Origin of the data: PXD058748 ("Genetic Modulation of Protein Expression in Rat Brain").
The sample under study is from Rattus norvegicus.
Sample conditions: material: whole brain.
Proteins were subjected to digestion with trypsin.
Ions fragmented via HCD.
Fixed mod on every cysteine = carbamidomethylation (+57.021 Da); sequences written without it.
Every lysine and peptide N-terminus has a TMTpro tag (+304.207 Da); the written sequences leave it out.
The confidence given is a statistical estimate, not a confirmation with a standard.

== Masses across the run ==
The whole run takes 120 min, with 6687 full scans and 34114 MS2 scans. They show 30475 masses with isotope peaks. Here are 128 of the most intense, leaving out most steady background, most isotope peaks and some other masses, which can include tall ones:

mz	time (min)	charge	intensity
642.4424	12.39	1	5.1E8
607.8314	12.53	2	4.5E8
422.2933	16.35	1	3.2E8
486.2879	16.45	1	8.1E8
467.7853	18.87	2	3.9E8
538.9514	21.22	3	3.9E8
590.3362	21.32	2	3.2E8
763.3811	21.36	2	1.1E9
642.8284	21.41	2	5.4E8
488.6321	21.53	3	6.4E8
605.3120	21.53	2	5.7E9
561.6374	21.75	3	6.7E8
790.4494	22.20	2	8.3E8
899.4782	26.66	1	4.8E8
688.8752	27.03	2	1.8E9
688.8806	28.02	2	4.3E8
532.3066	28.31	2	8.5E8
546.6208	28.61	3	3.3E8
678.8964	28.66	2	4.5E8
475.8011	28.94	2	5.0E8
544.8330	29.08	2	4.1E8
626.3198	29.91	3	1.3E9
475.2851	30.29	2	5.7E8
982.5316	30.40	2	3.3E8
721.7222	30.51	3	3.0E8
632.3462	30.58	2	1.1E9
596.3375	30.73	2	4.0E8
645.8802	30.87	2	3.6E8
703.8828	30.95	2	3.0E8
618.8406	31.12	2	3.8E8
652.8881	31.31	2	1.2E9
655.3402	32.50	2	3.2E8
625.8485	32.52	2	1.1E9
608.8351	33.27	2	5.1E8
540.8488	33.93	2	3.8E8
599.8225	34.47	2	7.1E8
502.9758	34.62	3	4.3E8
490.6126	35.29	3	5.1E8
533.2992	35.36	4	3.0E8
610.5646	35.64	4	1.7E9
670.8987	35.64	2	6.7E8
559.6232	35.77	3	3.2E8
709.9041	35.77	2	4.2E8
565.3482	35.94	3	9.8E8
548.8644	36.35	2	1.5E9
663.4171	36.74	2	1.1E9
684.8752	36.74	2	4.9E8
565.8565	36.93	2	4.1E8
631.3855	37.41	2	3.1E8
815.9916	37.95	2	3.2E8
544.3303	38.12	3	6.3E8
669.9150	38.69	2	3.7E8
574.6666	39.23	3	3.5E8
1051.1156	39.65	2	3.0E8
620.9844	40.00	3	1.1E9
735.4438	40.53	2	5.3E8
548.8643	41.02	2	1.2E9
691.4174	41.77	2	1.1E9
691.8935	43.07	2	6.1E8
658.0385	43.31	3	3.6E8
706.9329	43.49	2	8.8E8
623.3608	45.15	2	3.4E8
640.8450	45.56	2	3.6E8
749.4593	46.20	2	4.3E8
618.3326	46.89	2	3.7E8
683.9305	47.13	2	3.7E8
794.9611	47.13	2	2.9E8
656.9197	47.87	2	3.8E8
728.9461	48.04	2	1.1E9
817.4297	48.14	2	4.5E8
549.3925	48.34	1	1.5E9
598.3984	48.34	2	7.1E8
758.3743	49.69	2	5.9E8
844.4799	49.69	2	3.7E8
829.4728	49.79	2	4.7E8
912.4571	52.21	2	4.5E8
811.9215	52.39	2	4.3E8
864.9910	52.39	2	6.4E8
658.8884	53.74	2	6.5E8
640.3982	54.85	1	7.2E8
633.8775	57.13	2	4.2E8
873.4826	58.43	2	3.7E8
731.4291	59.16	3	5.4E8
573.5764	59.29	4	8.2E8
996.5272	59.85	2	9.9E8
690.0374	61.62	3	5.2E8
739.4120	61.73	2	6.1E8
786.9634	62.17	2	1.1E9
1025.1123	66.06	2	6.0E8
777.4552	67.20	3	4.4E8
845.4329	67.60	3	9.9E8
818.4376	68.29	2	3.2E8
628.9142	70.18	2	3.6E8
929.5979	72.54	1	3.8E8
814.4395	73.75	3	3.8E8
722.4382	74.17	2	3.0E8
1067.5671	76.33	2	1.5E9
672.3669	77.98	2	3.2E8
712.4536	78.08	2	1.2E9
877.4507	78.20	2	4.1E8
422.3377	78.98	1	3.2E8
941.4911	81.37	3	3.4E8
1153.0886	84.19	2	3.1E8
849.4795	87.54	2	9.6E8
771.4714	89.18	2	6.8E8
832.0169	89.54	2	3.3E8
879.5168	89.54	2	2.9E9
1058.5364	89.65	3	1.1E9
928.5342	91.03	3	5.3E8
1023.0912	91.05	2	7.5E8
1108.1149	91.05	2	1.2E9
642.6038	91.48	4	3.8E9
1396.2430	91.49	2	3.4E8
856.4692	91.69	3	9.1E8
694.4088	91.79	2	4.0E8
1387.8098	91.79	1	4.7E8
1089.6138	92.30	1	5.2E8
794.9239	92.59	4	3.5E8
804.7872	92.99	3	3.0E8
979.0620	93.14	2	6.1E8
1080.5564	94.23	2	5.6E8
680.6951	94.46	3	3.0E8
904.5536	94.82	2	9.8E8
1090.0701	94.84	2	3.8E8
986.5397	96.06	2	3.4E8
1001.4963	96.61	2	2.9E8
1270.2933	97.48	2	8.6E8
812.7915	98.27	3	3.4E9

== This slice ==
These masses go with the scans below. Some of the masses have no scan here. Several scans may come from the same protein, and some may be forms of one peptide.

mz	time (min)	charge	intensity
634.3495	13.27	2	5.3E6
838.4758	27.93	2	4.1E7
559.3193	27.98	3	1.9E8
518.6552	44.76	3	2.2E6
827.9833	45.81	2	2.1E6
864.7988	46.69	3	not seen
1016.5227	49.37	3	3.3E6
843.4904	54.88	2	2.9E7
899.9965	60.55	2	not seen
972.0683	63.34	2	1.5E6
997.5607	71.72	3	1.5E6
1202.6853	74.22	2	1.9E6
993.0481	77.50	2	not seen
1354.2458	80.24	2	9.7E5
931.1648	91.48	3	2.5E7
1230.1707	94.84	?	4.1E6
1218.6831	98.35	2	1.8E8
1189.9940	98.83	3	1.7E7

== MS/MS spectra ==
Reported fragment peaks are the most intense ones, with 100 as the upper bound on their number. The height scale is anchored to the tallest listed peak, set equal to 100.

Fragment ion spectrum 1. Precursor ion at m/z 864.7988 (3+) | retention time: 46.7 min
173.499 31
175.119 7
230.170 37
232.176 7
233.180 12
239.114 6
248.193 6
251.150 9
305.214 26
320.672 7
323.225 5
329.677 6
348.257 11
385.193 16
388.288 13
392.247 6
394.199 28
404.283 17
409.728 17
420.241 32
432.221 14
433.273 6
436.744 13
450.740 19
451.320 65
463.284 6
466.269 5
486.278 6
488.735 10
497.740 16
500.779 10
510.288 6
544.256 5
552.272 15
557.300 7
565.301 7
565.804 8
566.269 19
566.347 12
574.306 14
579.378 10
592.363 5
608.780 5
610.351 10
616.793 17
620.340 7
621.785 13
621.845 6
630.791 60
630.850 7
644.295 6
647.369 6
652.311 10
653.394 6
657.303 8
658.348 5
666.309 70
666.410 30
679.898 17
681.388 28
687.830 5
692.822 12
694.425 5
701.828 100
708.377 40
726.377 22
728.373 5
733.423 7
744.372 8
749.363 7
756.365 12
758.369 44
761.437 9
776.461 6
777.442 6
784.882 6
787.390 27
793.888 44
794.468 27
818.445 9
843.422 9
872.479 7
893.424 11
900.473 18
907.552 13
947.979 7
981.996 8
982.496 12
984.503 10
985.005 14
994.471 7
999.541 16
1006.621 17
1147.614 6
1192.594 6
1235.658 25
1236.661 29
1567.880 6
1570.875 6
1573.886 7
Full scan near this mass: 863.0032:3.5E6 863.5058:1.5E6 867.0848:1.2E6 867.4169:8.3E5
Peak annotations: 451.320 (y(1) +K); 579.378 (y(2) +Q); 666.410 (y(3) +S); 794.468 (y(4) +Q); 907.552 (y(5) +I); 1006.621 (y(6) +V); 433.273 (b(1) +Q); 756.365 (b(3) +YC); 893.424 (b(4) +H); 994.471 (b(5) +T); 497.740 (b(5)++); 566.269 (b(6)++ +H); 630.791 (b(7)++ +E); 666.309 (b(8)++ +A); 701.828 (b(9)++ +A); 758.369 (b(10)++ +L); 793.888 (b(11)++ +A); 843.422 (b(12)++ +V); 776.461 (y(4)-H2O); 777.442 (y(4)-NH3); 488.735 (b(5)-H2O++); 621.785 (b(7)-H2O++); 657.303 (b(8)-H2O++); 692.822 (b(9)-H2O++); 749.363 (b(10)-H2O++); 784.882 (b(11)-H2O++); 728.373 (a(3)); 239.114 (int. HT); 305.214 (whole tag)
Peptide call: QYCHTHEAALAVIQSQK
Estimated probability: 99%
From: C-type lectin domain family 2 member L (Clec2l, Q0ZCA7)

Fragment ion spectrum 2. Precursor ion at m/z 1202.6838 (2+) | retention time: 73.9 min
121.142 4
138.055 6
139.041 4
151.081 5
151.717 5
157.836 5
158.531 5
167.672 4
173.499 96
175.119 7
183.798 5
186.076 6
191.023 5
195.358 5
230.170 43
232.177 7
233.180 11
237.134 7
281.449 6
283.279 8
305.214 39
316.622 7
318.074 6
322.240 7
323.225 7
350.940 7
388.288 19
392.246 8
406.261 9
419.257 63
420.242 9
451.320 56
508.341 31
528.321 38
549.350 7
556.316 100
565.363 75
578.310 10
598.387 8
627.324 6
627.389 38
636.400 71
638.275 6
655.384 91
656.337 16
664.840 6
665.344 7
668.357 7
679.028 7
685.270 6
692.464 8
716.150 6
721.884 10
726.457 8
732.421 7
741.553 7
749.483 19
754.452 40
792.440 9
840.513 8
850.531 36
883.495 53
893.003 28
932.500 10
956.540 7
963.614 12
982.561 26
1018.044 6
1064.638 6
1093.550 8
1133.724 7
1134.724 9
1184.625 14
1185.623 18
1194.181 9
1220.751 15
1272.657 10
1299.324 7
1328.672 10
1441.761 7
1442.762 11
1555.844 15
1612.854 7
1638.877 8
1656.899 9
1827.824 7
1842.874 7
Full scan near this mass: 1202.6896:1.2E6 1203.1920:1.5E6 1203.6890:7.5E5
Peak annotations: 451.320 (y(1) +K); 508.341 (y(2) +G); 565.363 (y(3) +G); 636.400 (y(4) +A); 749.483 (y(5) +I); 850.531 (y(6) +T); 963.614 (y(7) +I); 1133.724 (y(9) +GL); 1220.751 (y(10) +S); 419.257 (b(1) +N); 556.316 (b(2) +H); 655.384 (b(3) +V); 754.452 (b(4) +V); 883.495 (b(5) +E); 982.561 (b(6) +V); 1184.625 (b(8) +SD); 1328.672 (b(10) +SG); 664.840 (b(10)++); 1441.761 (b(11) +L); 627.324 (b(9)-H2O++); 1638.877 (b(13)-NH3); 528.321 (a(2)); 627.389 (a(3)); 726.457 (a(4)); 1194.181 (p-NH3++); 237.134 (int. HV); 305.214 (whole tag); 665.344 (b(10)++ M+1); 1134.724 (y(9) M+1); 1185.623 (b(8) M+1); 1442.762 (b(11) M+1)
Peptide call: NHVVEVSDSGLITIAGGK
Estimated probability: 99%
From: Glycerol-3-phosphate dehydrogenase, mitochondrial (Gpd2, P35571)

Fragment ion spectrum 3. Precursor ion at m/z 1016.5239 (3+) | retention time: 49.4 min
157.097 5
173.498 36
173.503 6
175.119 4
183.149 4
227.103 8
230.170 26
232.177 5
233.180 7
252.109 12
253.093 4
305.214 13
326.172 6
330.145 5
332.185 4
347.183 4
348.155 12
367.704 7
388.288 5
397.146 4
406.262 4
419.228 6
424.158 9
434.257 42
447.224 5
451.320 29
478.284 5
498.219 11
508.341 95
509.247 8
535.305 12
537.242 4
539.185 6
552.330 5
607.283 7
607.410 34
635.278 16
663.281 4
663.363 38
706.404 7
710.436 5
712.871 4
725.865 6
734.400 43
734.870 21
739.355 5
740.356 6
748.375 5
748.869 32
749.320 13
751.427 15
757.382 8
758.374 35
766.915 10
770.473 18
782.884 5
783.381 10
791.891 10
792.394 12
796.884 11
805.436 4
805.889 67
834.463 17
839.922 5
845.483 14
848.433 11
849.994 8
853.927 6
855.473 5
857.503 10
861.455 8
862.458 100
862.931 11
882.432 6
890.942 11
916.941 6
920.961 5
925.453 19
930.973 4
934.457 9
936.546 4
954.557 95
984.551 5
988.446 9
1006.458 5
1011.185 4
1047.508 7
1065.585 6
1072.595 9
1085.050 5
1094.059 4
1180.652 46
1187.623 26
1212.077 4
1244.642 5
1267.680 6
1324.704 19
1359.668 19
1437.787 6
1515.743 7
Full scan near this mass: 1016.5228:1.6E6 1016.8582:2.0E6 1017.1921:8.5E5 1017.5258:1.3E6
Peak annotations: 451.320 (y(1) +K); 508.341 (y(2) +G); 607.410 (y(3) +V); 770.473 (y(4) +Y); 857.503 (y(5) +S); 954.557 (y(6) +P); 1180.652 (y(8) +PE); 1267.680 (y(9) +S); 1324.704 (y(10) +G); 1437.787 (y(11) +L); 930.973 (y(15)++); 434.257 (b(1) +E); 535.305 (b(2) +T); 663.363 (b(3) +Q); 734.400 (b(4) +A); 862.458 (b(5) +Q); 1072.595 (b(7) +PL); 1187.623 (b(8) +D); 1244.642 (b(9) +G); 1359.668 (b(10) +D); 748.869 (b(11)++ +H); 805.889 (b(12)++ +N); 890.942 (b(14)++ +LG); 934.457 (b(15)++ +S); 1047.508 (b(17)++ +PE); 936.546 (y(6)-H2O); 1065.585 (y(7)-H2O); 1085.050 (y(18)-NH3++); 740.356 (b(11)-NH3++); 796.884 (b(12)-H2O++); 882.432 (b(14)-NH3++); 925.453 (b(15)-H2O++); 1212.077 (b(20)-H2O++); 406.262 (a(1)); 706.404 (a(4)); 834.463 (a(5)); 157.097 (int. VG); 227.103 (int. PE); 252.109 (int. HN); 253.093 (int. DH); 326.172 (int. PLD); 330.145 (int. PSY-H2O); 348.155 (int. PSY); 424.158 (int. GDHN); 447.224 (int. PSYV); 498.219 (int. PLDGD); 635.278 (int. PLDGDH); 305.214 (whole tag)
Peptide call: ETQAQPLDGDHNLGSPEPSYVGK
Estimated probability: 99%
From: Peroxisomal membrane protein PEX16 (Pex16, A0A0G2JWT6)

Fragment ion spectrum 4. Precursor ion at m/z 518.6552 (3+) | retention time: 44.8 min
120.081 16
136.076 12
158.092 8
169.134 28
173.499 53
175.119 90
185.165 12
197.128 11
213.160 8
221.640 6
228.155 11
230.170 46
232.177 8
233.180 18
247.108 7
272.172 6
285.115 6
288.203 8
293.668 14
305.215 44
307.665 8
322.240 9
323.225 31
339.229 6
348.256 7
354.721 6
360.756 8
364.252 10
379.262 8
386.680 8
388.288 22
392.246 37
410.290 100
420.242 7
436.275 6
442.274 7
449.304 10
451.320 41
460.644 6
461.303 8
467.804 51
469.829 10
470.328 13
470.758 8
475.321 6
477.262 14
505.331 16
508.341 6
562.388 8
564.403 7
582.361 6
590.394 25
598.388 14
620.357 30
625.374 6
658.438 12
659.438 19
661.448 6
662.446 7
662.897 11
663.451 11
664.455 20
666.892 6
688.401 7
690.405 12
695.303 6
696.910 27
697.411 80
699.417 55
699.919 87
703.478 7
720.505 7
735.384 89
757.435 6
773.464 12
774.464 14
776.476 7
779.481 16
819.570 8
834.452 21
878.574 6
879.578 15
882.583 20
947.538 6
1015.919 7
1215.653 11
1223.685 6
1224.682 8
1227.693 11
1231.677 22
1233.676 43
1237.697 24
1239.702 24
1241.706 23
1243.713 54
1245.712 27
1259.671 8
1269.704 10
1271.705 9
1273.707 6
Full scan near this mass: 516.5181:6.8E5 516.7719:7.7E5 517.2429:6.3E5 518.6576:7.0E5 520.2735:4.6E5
Peak annotations: 175.119 (y(1) +R); 720.505 (y(3) +IK); 360.756 (y(3)++); 819.570 (y(4) +V); 410.290 (y(4)++); 467.804 (y(5)++ +D); 392.246 (b(1) +S); 505.331 (b(2) +I); 620.357 (b(3) +D); 735.384 (b(4) +D); 834.452 (b(5) +V); 947.538 (b(6) +I); 158.092 (y(1)-NH3); 590.394 (y(2)-NH3); 703.478 (y(3)-NH3); 364.252 (a(1)); 305.215 (whole tag)
Peptide call: SIDDVIKR
Estimated probability: 99%
From: Aldehyde dehydrogenase 1A1 (Aldh1a1, P51647)

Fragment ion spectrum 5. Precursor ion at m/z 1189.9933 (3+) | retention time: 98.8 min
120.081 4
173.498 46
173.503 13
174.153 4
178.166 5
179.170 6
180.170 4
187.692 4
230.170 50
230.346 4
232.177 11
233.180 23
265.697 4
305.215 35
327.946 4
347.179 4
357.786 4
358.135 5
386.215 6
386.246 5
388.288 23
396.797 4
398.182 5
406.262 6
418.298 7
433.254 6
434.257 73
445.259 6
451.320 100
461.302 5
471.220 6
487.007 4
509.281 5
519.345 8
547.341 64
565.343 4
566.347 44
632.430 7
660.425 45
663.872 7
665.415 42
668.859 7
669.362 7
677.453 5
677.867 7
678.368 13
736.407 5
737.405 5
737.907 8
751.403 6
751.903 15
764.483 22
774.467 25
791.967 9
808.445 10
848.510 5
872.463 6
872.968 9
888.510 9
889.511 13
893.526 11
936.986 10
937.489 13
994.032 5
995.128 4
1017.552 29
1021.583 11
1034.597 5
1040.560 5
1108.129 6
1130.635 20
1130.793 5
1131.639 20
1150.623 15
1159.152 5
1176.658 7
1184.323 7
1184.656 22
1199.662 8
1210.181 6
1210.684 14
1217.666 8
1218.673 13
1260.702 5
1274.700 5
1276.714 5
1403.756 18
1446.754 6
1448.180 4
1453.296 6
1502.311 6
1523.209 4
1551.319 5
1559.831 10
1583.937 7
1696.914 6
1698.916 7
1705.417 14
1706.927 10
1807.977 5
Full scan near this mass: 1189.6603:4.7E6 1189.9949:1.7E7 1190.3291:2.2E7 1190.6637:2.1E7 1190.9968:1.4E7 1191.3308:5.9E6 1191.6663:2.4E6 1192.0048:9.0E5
Peak annotations: 451.320 (y(1) +K); 566.347 (y(2) +D); 665.415 (y(3) +V); 764.483 (y(4) +V); 893.526 (y(5) +E); 1021.583 (y(6) +Q); 1150.623 (y(7) +E); 791.967 (y(8)++ +K); 848.510 (y(9)++ +I); 434.257 (b(1) +E); 547.341 (b(2) +L); 660.425 (b(3) +I); 774.467 (b(4) +N); 888.510 (b(5) +N); 1017.552 (b(6) +E); 1130.635 (b(7) +L); 1217.666 (b(8) +S); 677.867 (b(9)++ +H); 751.403 (b(10)++ +F); 872.463 (b(12)++ +LE); 936.986 (b(13)++ +E); 1502.311 (y(20)-H2O++); 1199.662 (b(8)-H2O); 668.859 (b(9)-H2O++); 406.262 (a(1)); 519.345 (a(2)); 632.430 (a(3)); 1184.323 (p-NH3+++); 358.135 (int. NNE); 471.220 (int. INNE); 120.081 (Imm-F); 305.215 (whole tag); 669.362 (b(9)-H2O++ M+1); 872.968 (b(12)++ M+1); 937.489 (b(13)++ M+1); 1131.639 (b(7) M+1); 1184.656 (p-NH3+++ M+1)
Peptide call: ELINNELSHFLEEIKEQEVVDK
Estimated probability: 99%
From: Protein S100-B (S100b, P04631)

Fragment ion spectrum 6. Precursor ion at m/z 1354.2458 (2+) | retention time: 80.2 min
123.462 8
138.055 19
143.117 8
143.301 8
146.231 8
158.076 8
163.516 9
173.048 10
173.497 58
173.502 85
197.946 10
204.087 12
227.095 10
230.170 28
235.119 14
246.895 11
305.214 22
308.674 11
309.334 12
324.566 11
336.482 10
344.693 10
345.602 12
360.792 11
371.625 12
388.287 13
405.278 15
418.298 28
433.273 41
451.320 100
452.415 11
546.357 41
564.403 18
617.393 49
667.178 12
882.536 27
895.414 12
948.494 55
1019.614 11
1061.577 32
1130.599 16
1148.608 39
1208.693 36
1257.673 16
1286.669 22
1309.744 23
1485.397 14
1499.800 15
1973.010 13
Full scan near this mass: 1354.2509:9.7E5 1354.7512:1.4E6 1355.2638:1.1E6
Peak annotations: 451.320 (y(1) +K); 564.403 (y(2) +I); 882.536 (y(5) +GFN); 1208.693 (y(8) +PTQ); 1309.744 (y(9) +T); 433.273 (b(1) +Q); 546.357 (b(2) +L); 617.393 (b(3) +A); 948.494 (b(6) +SED); 1061.577 (b(7) +I); 1148.608 (b(8) +S); 1499.800 (b(11) +HIT); 1130.599 (b(8)-H2O); 405.278 (a(1)); 305.214 (whole tag)
Peptide call: QLASEDISHITPTQGFNIK
Estimated probability: 99%
From: ADP-ribosylation factor-like protein 3 (Arl3, P37996)

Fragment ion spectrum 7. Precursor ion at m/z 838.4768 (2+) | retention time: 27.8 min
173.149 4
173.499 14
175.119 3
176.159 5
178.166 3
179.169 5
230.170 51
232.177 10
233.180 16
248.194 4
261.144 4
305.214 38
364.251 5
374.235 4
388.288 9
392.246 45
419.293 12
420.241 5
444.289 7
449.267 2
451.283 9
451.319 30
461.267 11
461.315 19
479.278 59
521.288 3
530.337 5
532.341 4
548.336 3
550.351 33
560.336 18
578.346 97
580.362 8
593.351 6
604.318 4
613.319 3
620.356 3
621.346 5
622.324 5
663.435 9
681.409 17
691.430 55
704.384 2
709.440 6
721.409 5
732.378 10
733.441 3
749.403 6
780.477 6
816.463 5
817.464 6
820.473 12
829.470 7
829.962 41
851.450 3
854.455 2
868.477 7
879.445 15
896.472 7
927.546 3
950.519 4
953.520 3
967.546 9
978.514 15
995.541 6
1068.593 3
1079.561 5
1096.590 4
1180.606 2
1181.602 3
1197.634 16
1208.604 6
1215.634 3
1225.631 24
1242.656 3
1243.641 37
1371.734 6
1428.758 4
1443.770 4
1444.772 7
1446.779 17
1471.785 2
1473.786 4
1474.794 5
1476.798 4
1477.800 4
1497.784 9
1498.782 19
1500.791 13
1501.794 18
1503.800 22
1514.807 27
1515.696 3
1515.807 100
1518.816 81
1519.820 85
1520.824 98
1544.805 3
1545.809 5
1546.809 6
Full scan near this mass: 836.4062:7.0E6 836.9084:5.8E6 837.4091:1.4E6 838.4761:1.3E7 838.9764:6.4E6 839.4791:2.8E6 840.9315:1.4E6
Peak annotations: 451.319 (y(1) +K); 580.362 (y(2) +E); 681.409 (y(3) +T); 780.477 (y(4) +V); 927.546 (y(5) +F); 1215.634 (y(7) +CQ); 461.315 (b(1) +R); 621.346 (b(2) +C); 749.403 (b(3) +Q); 896.472 (b(4) +F); 995.541 (b(5) +V); 1096.590 (b(6) +T); 1225.631 (b(7) +E); 613.319 (b(7)++); 1197.634 (y(7)-H2O); 604.318 (b(2)-NH3); 732.378 (b(3)-NH3); 879.445 (b(4)-NH3); 978.514 (b(5)-NH3); 1079.561 (b(6)-NH3); 1208.604 (b(7)-NH3); 593.351 (a(2)); 721.409 (a(3)); 868.477 (a(4)); 967.546 (a(5)); 1068.593 (a(6)); 829.470 (p-H2O++); 829.962 (p-NH3++); 305.214 (whole tag)
Peptide call: RCQFVTEK
Estimated probability: 99%
From: Fructose-bisphosphate aldolase C (Aldoc, P09117)

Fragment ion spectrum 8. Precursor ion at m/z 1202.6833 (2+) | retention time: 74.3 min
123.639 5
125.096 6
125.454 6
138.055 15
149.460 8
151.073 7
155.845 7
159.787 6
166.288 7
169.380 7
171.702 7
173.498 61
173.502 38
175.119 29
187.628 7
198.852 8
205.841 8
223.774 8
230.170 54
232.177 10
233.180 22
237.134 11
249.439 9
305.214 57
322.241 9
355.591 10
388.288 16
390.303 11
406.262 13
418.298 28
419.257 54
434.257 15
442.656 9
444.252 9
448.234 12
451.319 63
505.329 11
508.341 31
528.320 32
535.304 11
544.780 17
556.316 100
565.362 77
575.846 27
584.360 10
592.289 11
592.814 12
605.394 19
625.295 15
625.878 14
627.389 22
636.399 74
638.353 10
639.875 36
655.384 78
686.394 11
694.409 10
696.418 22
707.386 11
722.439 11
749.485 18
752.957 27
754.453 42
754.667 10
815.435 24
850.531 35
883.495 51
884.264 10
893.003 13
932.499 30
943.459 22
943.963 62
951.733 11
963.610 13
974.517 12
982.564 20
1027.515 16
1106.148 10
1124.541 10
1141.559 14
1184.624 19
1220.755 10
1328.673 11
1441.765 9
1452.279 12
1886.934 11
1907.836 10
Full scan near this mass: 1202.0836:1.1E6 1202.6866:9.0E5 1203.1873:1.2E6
The same precursor as scan 2 and at about the same time. Shared peaks include that scan's y(1), y(2), y(3), y(4), y(5), y(6), y(7) and y(10).
Peak annotations: 451.319 (y(1) +K); 508.341 (y(2) +G); 565.362 (y(3) +G); 636.399 (y(4) +A); 749.485 (y(5) +I); 850.531 (y(6) +T); 963.610 (y(7) +I); 1220.755 (y(10) +SGL); 419.257 (b(1) +N); 556.316 (b(2) +H); 655.384 (b(3) +V); 754.453 (b(4) +V); 883.495 (b(5) +E); 982.564 (b(6) +V); 1184.624 (b(8) +SD); 1328.673 (b(10) +SG); 1441.765 (b(11) +L); 638.353 (b(3)-NH3); 528.320 (a(2)); 627.389 (a(3)); 237.134 (int. HV); 305.214 (whole tag)
Peptide call: NHVVEVSDSGLITIAGGK
Estimated probability: 99%
From: Glycerol-3-phosphate dehydrogenase, mitochondrial (Gpd2, P35571)

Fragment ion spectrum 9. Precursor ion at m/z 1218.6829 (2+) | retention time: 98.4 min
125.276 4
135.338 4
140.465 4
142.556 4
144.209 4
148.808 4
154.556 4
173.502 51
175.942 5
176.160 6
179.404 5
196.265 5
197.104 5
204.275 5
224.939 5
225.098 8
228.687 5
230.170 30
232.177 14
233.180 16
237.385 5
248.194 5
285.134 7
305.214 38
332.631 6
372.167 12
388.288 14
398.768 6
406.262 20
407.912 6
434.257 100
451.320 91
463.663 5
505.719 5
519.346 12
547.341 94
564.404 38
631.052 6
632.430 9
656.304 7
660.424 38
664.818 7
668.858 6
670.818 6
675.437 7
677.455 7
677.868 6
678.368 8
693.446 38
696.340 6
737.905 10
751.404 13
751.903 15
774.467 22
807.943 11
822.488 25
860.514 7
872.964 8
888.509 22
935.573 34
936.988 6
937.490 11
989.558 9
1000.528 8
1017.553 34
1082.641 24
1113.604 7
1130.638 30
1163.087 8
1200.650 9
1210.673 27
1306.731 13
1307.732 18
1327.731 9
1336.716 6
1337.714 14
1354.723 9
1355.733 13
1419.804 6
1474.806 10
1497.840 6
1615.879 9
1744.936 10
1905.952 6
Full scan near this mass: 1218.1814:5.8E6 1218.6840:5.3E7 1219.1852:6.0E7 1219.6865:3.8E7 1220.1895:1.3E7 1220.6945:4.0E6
Against scan 5, this peptide measures about 1131.61 Da lighter. The peaks in common include scan 5's b(4), b(5), b(6), b(7), b(9)++, b(10)++, b(13)++ and y(1).
Peak annotations: 451.320 (y(1) +K); 564.404 (y(2) +I); 693.446 (y(3) +E); 822.488 (y(4) +E); 935.573 (y(5) +L); 1082.641 (y(6) +F); 1306.731 (y(8) +SH); 1419.804 (y(9) +L); 434.257 (b(1) +E); 547.341 (b(2) +L); 660.424 (b(3) +I); 774.467 (b(4) +N); 888.509 (b(5) +N); 1017.553 (b(6) +E); 1130.638 (b(7) +L); 1354.723 (b(9) +SH); 677.868 (b(9)++); 751.404 (b(10)++ +F); 807.943 (b(11)++ +L); 936.988 (b(13)++ +EE); 675.437 (y(3)-H2O); 1000.528 (b(6)-NH3); 1113.604 (b(7)-NH3); 1200.650 (b(8)-NH3); 1336.716 (b(9)-H2O); 668.858 (b(9)-H2O++); 406.262 (a(1)); 519.346 (a(2)); 632.430 (a(3)); 860.514 (a(5)); 989.558 (a(6)); 197.104 (int. SH-CO); 225.098 (int. SH); 285.134 (int. HF); 372.167 (int. SHF); 305.214 (whole tag); 678.368 (b(9)++ M+1); 751.903 (b(10)++ M+1); 937.490 (b(13)++ M+1); 1307.732 (y(8) M+1); 1355.733 (b(9) M+1)
Peptide call: ELINNELSHFLEEIK
Estimated probability: 99%
From: Protein S100-B (S100b, P04631)

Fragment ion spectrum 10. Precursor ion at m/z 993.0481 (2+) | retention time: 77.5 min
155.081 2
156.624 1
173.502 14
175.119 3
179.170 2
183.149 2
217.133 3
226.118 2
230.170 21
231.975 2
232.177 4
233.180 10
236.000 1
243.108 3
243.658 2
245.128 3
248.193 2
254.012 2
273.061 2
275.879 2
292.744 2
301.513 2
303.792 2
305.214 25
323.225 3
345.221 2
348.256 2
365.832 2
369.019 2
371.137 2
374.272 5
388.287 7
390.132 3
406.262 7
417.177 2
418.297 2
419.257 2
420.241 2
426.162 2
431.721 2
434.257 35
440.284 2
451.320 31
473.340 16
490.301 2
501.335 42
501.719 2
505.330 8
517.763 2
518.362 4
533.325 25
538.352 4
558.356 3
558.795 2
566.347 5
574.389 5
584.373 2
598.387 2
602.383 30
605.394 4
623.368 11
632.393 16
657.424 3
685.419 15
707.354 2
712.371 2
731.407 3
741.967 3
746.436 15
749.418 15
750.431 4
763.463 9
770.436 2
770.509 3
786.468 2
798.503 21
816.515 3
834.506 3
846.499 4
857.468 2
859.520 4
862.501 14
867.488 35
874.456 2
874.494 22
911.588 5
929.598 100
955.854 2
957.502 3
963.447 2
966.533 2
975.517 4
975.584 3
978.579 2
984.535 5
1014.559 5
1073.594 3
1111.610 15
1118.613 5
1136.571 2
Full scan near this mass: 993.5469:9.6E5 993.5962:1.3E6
Peak annotations: 451.320 (y(1) +K); 566.347 (y(2) +D); 623.368 (y(3) +G); 770.436 (y(4) +F); 867.488 (y(5) +P); 1014.559 (y(6) +F); 1111.610 (y(7) +P); 434.257 (b(1) +E); 533.325 (b(2) +V); 632.393 (b(3) +V); 746.436 (b(4) +N); 874.494 (b(5) +Q); 1118.613 (b(7) +PF); 857.468 (b(5)-NH3); 406.262 (a(1)); 505.330 (a(2)); 846.499 (a(5)); 984.535 (p-NH3++); 417.177 (int. PFGD); 305.214 (whole tag)
Peptide call: EVVNQPFPFGDK
Estimated probability: 99%
From: Inositol 1,4,5-trisphosphate-gated calcium channel ITPR2 (Itpr2, P29995)

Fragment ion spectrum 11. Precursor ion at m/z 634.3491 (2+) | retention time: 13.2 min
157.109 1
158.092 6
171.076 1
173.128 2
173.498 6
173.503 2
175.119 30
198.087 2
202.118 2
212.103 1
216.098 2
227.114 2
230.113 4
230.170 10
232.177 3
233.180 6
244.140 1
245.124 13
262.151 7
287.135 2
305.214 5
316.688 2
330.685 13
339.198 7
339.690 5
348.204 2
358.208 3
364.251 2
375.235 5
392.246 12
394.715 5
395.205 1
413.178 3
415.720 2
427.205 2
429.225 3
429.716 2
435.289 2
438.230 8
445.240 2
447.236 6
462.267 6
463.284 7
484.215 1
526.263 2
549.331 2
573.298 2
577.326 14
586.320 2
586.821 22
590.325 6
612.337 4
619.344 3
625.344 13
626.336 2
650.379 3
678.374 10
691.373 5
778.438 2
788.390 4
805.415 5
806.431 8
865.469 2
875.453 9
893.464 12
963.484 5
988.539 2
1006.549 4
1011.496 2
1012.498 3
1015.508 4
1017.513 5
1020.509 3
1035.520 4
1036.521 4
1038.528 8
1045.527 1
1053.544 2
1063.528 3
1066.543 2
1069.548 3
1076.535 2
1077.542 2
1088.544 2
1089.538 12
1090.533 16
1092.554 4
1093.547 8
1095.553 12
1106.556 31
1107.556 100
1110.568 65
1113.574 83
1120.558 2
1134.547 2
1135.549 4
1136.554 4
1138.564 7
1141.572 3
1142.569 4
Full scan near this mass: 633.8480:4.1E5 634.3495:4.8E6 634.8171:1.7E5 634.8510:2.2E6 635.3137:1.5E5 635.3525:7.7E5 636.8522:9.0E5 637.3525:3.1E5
Peak annotations: 175.119 (y(1) +R); 262.151 (y(2) +S); 375.235 (y(3) +I); 462.267 (y(4) +S); 590.325 (y(5) +Q); 691.373 (y(6) +T); 805.415 (y(7) +N); 392.246 (b(1) +S); 463.284 (b(2) +A); 577.326 (b(3) +N); 678.374 (b(4) +T); 806.431 (b(5) +Q); 893.464 (b(6) +S); 1006.549 (b(7) +I); 157.109 (y(1)-H2O); 158.092 (y(1)-NH3); 244.140 (y(2)-H2O); 245.124 (y(2)-NH3); 358.208 (y(3)-NH3); 445.240 (y(4)-NH3); 573.298 (y(5)-NH3); 788.390 (y(7)-NH3); 875.453 (b(6)-H2O); 988.539 (b(7)-H2O); 364.251 (a(1)); 435.289 (a(2)); 549.331 (a(3)); 650.379 (a(4)); 778.438 (a(5)); 865.469 (a(6)); 625.344 (p-H2O++); 287.135 (int. ANT); 305.214 (whole tag)
Peptide call: SANTQSISR
Estimated probability: 99%
From: Glycerol-3-phosphate dehydrogenase, mitochondrial (Gpd2, P35571)

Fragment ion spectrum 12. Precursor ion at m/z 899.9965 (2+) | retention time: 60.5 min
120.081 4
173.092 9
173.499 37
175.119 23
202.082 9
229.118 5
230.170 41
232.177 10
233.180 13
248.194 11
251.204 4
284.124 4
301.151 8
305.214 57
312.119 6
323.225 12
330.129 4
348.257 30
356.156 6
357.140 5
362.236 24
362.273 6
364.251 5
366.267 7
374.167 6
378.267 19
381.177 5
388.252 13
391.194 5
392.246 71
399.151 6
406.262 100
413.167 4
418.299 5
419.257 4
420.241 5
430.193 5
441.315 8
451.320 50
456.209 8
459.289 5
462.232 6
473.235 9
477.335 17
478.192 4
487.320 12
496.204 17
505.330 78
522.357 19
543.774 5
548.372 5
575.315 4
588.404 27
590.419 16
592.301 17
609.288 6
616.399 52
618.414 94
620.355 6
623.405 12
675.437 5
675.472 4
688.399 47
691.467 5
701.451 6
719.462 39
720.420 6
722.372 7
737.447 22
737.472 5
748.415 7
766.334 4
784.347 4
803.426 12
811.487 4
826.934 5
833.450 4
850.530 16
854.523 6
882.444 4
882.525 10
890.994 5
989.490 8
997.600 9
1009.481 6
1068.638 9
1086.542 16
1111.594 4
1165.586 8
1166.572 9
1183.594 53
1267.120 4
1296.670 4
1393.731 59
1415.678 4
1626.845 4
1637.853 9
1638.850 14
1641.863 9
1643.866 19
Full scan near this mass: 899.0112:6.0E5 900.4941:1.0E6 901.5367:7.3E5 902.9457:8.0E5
Peak annotations: 175.119 (y(1) +R); 391.194 (y(3) +SE); 462.232 (y(4) +A); 575.315 (y(5) +I); 688.399 (y(6) +I); 803.426 (y(7) +D); 989.490 (y(9) +GE); 1086.542 (y(10) +P); 543.774 (y(10)++); 1183.594 (y(11) +P); 592.301 (y(11)++); 1296.670 (y(12) +L); 1393.731 (y(13) +P); 406.262 (b(1) +T); 616.399 (b(3) +PL); 1111.594 (b(8)); 374.167 (y(3)-NH3); 1165.586 (y(11)-H2O); 1166.572 (y(11)-NH3); 378.267 (a(1)); 588.404 (a(3)); 890.994 (p-H2O++); 284.124 (int. PGE); 381.177 (int. PPGE); 399.151 (int. PGED); 496.204 (int. PPGED); 609.288 (int. PPGEDI); 305.214 (whole tag)
Peptide call: TPLPPGEDIIASER
Estimated probability: 99%
From: Trafficking protein particle complex subunit 11 (Trappc11, D3ZHI8)

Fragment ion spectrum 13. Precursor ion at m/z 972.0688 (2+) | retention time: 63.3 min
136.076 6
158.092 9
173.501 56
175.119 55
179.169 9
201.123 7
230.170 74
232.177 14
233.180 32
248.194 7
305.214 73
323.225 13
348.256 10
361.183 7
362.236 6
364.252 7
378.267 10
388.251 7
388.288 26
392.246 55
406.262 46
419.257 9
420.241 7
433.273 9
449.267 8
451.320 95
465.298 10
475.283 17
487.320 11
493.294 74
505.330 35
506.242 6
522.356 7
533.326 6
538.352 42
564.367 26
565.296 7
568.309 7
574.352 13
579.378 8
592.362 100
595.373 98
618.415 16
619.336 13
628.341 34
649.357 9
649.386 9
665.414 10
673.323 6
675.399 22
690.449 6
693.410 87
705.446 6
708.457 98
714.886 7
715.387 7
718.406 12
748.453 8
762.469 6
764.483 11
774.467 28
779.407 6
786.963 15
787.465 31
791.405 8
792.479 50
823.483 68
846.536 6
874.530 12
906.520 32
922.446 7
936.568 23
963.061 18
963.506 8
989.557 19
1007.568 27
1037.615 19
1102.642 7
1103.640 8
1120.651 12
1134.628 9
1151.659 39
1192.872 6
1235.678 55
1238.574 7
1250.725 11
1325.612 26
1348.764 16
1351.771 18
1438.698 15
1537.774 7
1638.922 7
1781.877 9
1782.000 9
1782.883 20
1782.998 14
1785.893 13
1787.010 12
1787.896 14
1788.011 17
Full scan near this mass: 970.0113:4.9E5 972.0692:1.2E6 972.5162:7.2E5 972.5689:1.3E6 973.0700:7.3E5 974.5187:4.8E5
Peak annotations: 451.320 (y(1) +K); 538.352 (y(2) +S); 595.373 (y(3) +G); 708.457 (y(4) +L); 823.483 (y(5) +D); 936.568 (y(6) +I); 1037.615 (y(7) +T); 1151.659 (y(8) +N); 1250.725 (y(9) +V); 1351.771 (y(10) +T); 392.246 (b(1) +S); 493.294 (b(2) +T); 592.362 (b(3) +V); 693.410 (b(4) +T); 792.479 (b(5) +V); 906.520 (b(6) +N); 1007.568 (b(7) +T); 1120.651 (b(8) +I); 1235.678 (b(9) +D); 1348.764 (b(10) +L); 690.449 (y(4)-H2O); 1134.628 (y(8)-NH3); 475.283 (b(2)-H2O); 574.352 (b(3)-H2O); 675.399 (b(4)-H2O); 774.467 (b(5)-H2O); 989.557 (b(7)-H2O); 1102.642 (b(8)-H2O); 364.252 (a(1)); 465.298 (a(2)); 564.367 (a(3)); 665.414 (a(4)); 764.483 (a(5)); 963.061 (p-H2O++); 201.123 (int. TV); 305.214 (whole tag); 1103.640 (b(8)-H2O M+1)
Peptide call: STVTVNTIDLGSK
Estimated probability: 99%
From: Inositol 1,4,5-trisphosphate-gated calcium channel ITPR2 (Itpr2, P29995)

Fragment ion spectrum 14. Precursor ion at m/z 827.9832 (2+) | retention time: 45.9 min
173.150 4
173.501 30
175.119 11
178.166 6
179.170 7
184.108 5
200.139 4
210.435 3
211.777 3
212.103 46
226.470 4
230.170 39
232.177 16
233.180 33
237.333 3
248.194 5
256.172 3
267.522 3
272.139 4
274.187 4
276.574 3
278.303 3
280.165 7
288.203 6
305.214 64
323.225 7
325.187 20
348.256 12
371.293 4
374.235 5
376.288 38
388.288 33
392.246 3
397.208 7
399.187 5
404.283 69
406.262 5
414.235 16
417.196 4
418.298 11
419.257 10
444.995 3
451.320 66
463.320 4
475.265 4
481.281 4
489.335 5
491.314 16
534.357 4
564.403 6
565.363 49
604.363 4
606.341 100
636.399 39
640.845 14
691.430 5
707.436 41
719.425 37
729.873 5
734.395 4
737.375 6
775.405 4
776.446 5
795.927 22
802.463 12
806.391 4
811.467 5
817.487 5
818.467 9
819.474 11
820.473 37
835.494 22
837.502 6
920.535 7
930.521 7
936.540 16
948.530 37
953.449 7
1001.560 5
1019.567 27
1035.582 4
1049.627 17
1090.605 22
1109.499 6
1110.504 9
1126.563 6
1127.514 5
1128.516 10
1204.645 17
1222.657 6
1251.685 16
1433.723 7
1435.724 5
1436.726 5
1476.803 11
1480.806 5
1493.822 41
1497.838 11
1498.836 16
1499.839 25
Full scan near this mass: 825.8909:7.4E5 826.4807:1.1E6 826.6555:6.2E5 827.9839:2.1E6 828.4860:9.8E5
Peak annotations: 451.320 (y(1) +K); 565.363 (y(2) +N); 636.399 (y(3) +A); 707.436 (y(4) +A); 835.494 (y(5) +Q); 936.540 (y(6) +T); 1049.627 (y(7) +L); 1251.685 (y(9) +SD); 404.283 (b(1) +V); 491.314 (b(2) +S); 606.341 (b(3) +D); 719.425 (b(4) +L); 820.473 (b(5) +T); 948.530 (b(6) +Q); 1019.567 (b(7) +A); 1090.605 (b(8) +A); 1204.645 (b(9) +N); 818.467 (y(5)-NH3); 802.463 (b(5)-H2O); 930.521 (b(6)-H2O); 1001.560 (b(7)-H2O); 376.288 (a(1)); 463.320 (a(2)); 691.430 (a(4)); 920.535 (a(6)); 819.474 (p-NH3++); 414.235 (int. LTQA); 417.196 (int. SDLT); 305.214 (whole tag)
Peptide call: VSDLTQAANK
Estimated probability: 99%
From: Desmin (Des, P48675)

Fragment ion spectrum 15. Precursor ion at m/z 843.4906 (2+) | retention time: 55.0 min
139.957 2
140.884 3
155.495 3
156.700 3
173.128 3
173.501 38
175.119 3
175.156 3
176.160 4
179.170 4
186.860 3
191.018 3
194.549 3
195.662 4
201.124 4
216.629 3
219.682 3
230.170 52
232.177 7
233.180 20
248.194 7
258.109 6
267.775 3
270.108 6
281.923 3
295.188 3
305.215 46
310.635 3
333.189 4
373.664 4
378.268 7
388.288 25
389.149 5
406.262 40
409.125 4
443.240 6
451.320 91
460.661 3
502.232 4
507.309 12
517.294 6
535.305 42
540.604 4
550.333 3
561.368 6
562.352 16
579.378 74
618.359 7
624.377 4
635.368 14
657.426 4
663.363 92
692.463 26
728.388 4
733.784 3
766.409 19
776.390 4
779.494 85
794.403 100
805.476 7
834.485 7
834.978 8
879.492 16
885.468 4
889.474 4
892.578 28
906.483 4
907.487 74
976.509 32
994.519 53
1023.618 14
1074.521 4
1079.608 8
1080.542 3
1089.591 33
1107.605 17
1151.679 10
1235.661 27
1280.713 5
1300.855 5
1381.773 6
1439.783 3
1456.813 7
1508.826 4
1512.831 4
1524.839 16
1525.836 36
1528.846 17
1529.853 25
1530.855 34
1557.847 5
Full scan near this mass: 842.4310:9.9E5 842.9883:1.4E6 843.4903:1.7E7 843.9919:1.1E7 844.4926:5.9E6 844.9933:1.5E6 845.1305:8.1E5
Peak annotations: 451.320 (y(1) +K); 579.378 (y(2) +Q); 692.463 (y(3) +I); 779.494 (y(4) +S); 892.578 (y(5) +I); 1023.618 (y(6) +M); 1151.679 (y(7) +Q); 1280.713 (y(8) +E); 406.262 (b(1) +T); 535.305 (b(2) +E); 663.363 (b(3) +Q); 794.403 (b(4) +M); 907.487 (b(5) +I); 994.519 (b(6) +S); 1107.605 (b(7) +I); 1235.661 (b(8) +Q); 561.368 (y(2)-H2O); 562.352 (y(2)-NH3); 517.294 (b(2)-H2O); 776.390 (b(4)-H2O); 889.474 (b(5)-H2O); 976.509 (b(6)-H2O); 1089.591 (b(7)-H2O); 378.268 (a(1)); 507.309 (a(2)); 635.368 (a(3)); 766.409 (a(4)); 879.492 (a(5)); 1079.608 (a(7)); 834.485 (p-H2O++); 834.978 (p-NH3++); 173.128 (int. IS-CO); 201.124 (int. IS); 258.109 (int. EQ); 389.149 (int. EQM); 502.232 (int. EQMI); 305.215 (whole tag)
Peptide call: TEQMISIQK
Estimated probability: 99%
From: Ephexin-1 (Ngef, Q5BKC9)

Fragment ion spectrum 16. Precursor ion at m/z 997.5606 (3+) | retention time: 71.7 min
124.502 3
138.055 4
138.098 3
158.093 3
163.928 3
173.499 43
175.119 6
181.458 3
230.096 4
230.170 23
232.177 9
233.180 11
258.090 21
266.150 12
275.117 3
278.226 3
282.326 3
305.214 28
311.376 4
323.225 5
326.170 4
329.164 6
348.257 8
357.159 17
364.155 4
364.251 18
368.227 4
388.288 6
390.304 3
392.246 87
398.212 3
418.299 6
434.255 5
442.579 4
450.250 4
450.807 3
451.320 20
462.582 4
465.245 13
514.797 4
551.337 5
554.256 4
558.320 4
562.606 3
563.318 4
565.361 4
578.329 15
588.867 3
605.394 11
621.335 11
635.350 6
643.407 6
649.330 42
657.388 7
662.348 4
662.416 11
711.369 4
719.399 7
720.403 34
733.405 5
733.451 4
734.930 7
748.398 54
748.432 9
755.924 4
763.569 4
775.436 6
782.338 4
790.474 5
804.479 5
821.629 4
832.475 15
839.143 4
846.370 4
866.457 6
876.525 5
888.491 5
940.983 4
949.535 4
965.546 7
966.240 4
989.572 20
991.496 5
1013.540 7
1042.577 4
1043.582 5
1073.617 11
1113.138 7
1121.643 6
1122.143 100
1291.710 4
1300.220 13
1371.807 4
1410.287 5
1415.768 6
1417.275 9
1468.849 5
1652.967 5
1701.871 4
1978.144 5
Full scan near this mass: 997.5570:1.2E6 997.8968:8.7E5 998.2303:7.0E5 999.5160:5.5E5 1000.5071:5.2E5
Peak annotations: 451.320 (y(1) +K); 605.394 (y(3) +PG); 662.416 (y(4) +G); 733.451 (y(5) +A); 790.474 (y(6) +G); 1371.807 (y(11)); 1468.849 (y(12) +P); 734.930 (y(12)++); 1652.967 (y(14) +AL); 876.525 (y(15)++ +V); 1978.144 (y(17) +PE); 989.572 (y(17)++); 1073.617 (y(19)++ +PA); 1122.143 (y(20)++ +P); 1300.220 (y(23)++ +PCV); 392.246 (b(1) +S); 649.330 (b(3) +PC); 748.398 (b(4) +V); 1013.540 (b(7) +PPA); 888.491 (b(14)++); 1113.138 (y(20)-H2O++); 1291.710 (y(23)-NH3++); 364.251 (a(1)); 621.335 (a(3)); 720.403 (a(4)); 230.096 (int. PC-CO); 258.090 (int. PC); 266.150 (int. PPA); 326.170 (int. PEV); 357.159 (int. PCV); 305.214 (whole tag)
Peptide call: SPCVPPAPEVALPRPVTQGAGPGK
Estimated probability: 99%
From: Phosphatidylinositol 4,5-bisphosphate 5-phosphatase A (Inpp5j, Q9JMC1)

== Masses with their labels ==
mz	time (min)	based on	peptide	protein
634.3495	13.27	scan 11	SANTQSISR	Gpd2
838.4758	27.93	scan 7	RCQFVTEK	Aldoc
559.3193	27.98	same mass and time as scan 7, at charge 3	RCQFVTEK	Aldoc
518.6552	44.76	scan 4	SIDDVIKR	Aldh1a1
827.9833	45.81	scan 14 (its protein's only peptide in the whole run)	VSDLTQAANK	Des (rests on one peptide)
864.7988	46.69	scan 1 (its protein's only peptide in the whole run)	QYCHTHEAALAVIQSQK	Clec2l (rests on one peptide)
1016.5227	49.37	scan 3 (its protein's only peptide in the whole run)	ETQAQPLDGDHNLGSPEPSYVGK	Pex16 (rests on one peptide)
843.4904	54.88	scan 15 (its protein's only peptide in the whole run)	TEQMISIQK	Ngef (rests on one peptide)
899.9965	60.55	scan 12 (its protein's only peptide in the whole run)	TPLPPGEDIIASER	Trappc11 (rests on one peptide)
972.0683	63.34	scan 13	STVTVNTIDLGSK	Itpr2
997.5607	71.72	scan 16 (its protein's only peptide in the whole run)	SPCVPPAPEVALPRPVTQGAGPGK	Inpp5j (rests on one peptide)
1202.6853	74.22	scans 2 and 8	NHVVEVSDSGLITIAGGK	Gpd2
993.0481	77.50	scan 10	EVVNQPFPFGDK	Itpr2
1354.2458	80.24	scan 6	QLASEDISHITPTQGFNIK	Arl3
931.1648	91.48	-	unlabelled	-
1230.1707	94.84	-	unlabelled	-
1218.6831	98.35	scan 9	ELINNELSHFLEEIK	S100b
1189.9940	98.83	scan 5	ELINNELSHFLEEIKEQEVVDK	S100b

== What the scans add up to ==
- Scans 2, 8 and 11: 2 peptides of Glycerol-3-phosphate dehydrogenase, mitochondrial (Gpd2, P35571). These scans cover residues 410-436 of its 727 residues.
- Scans 5 and 9: 2 peptides of Protein S100-B (S100b, P04631). These scans cover residues 35-56 of its 92 residues.
- Scans 10 and 13: 2 peptides of Inositol 1,4,5-trisphosphate-gated calcium channel ITPR2 (Itpr2, P29995). These scans cover residues 844-855 and 1823-1835 of its 2701 residues.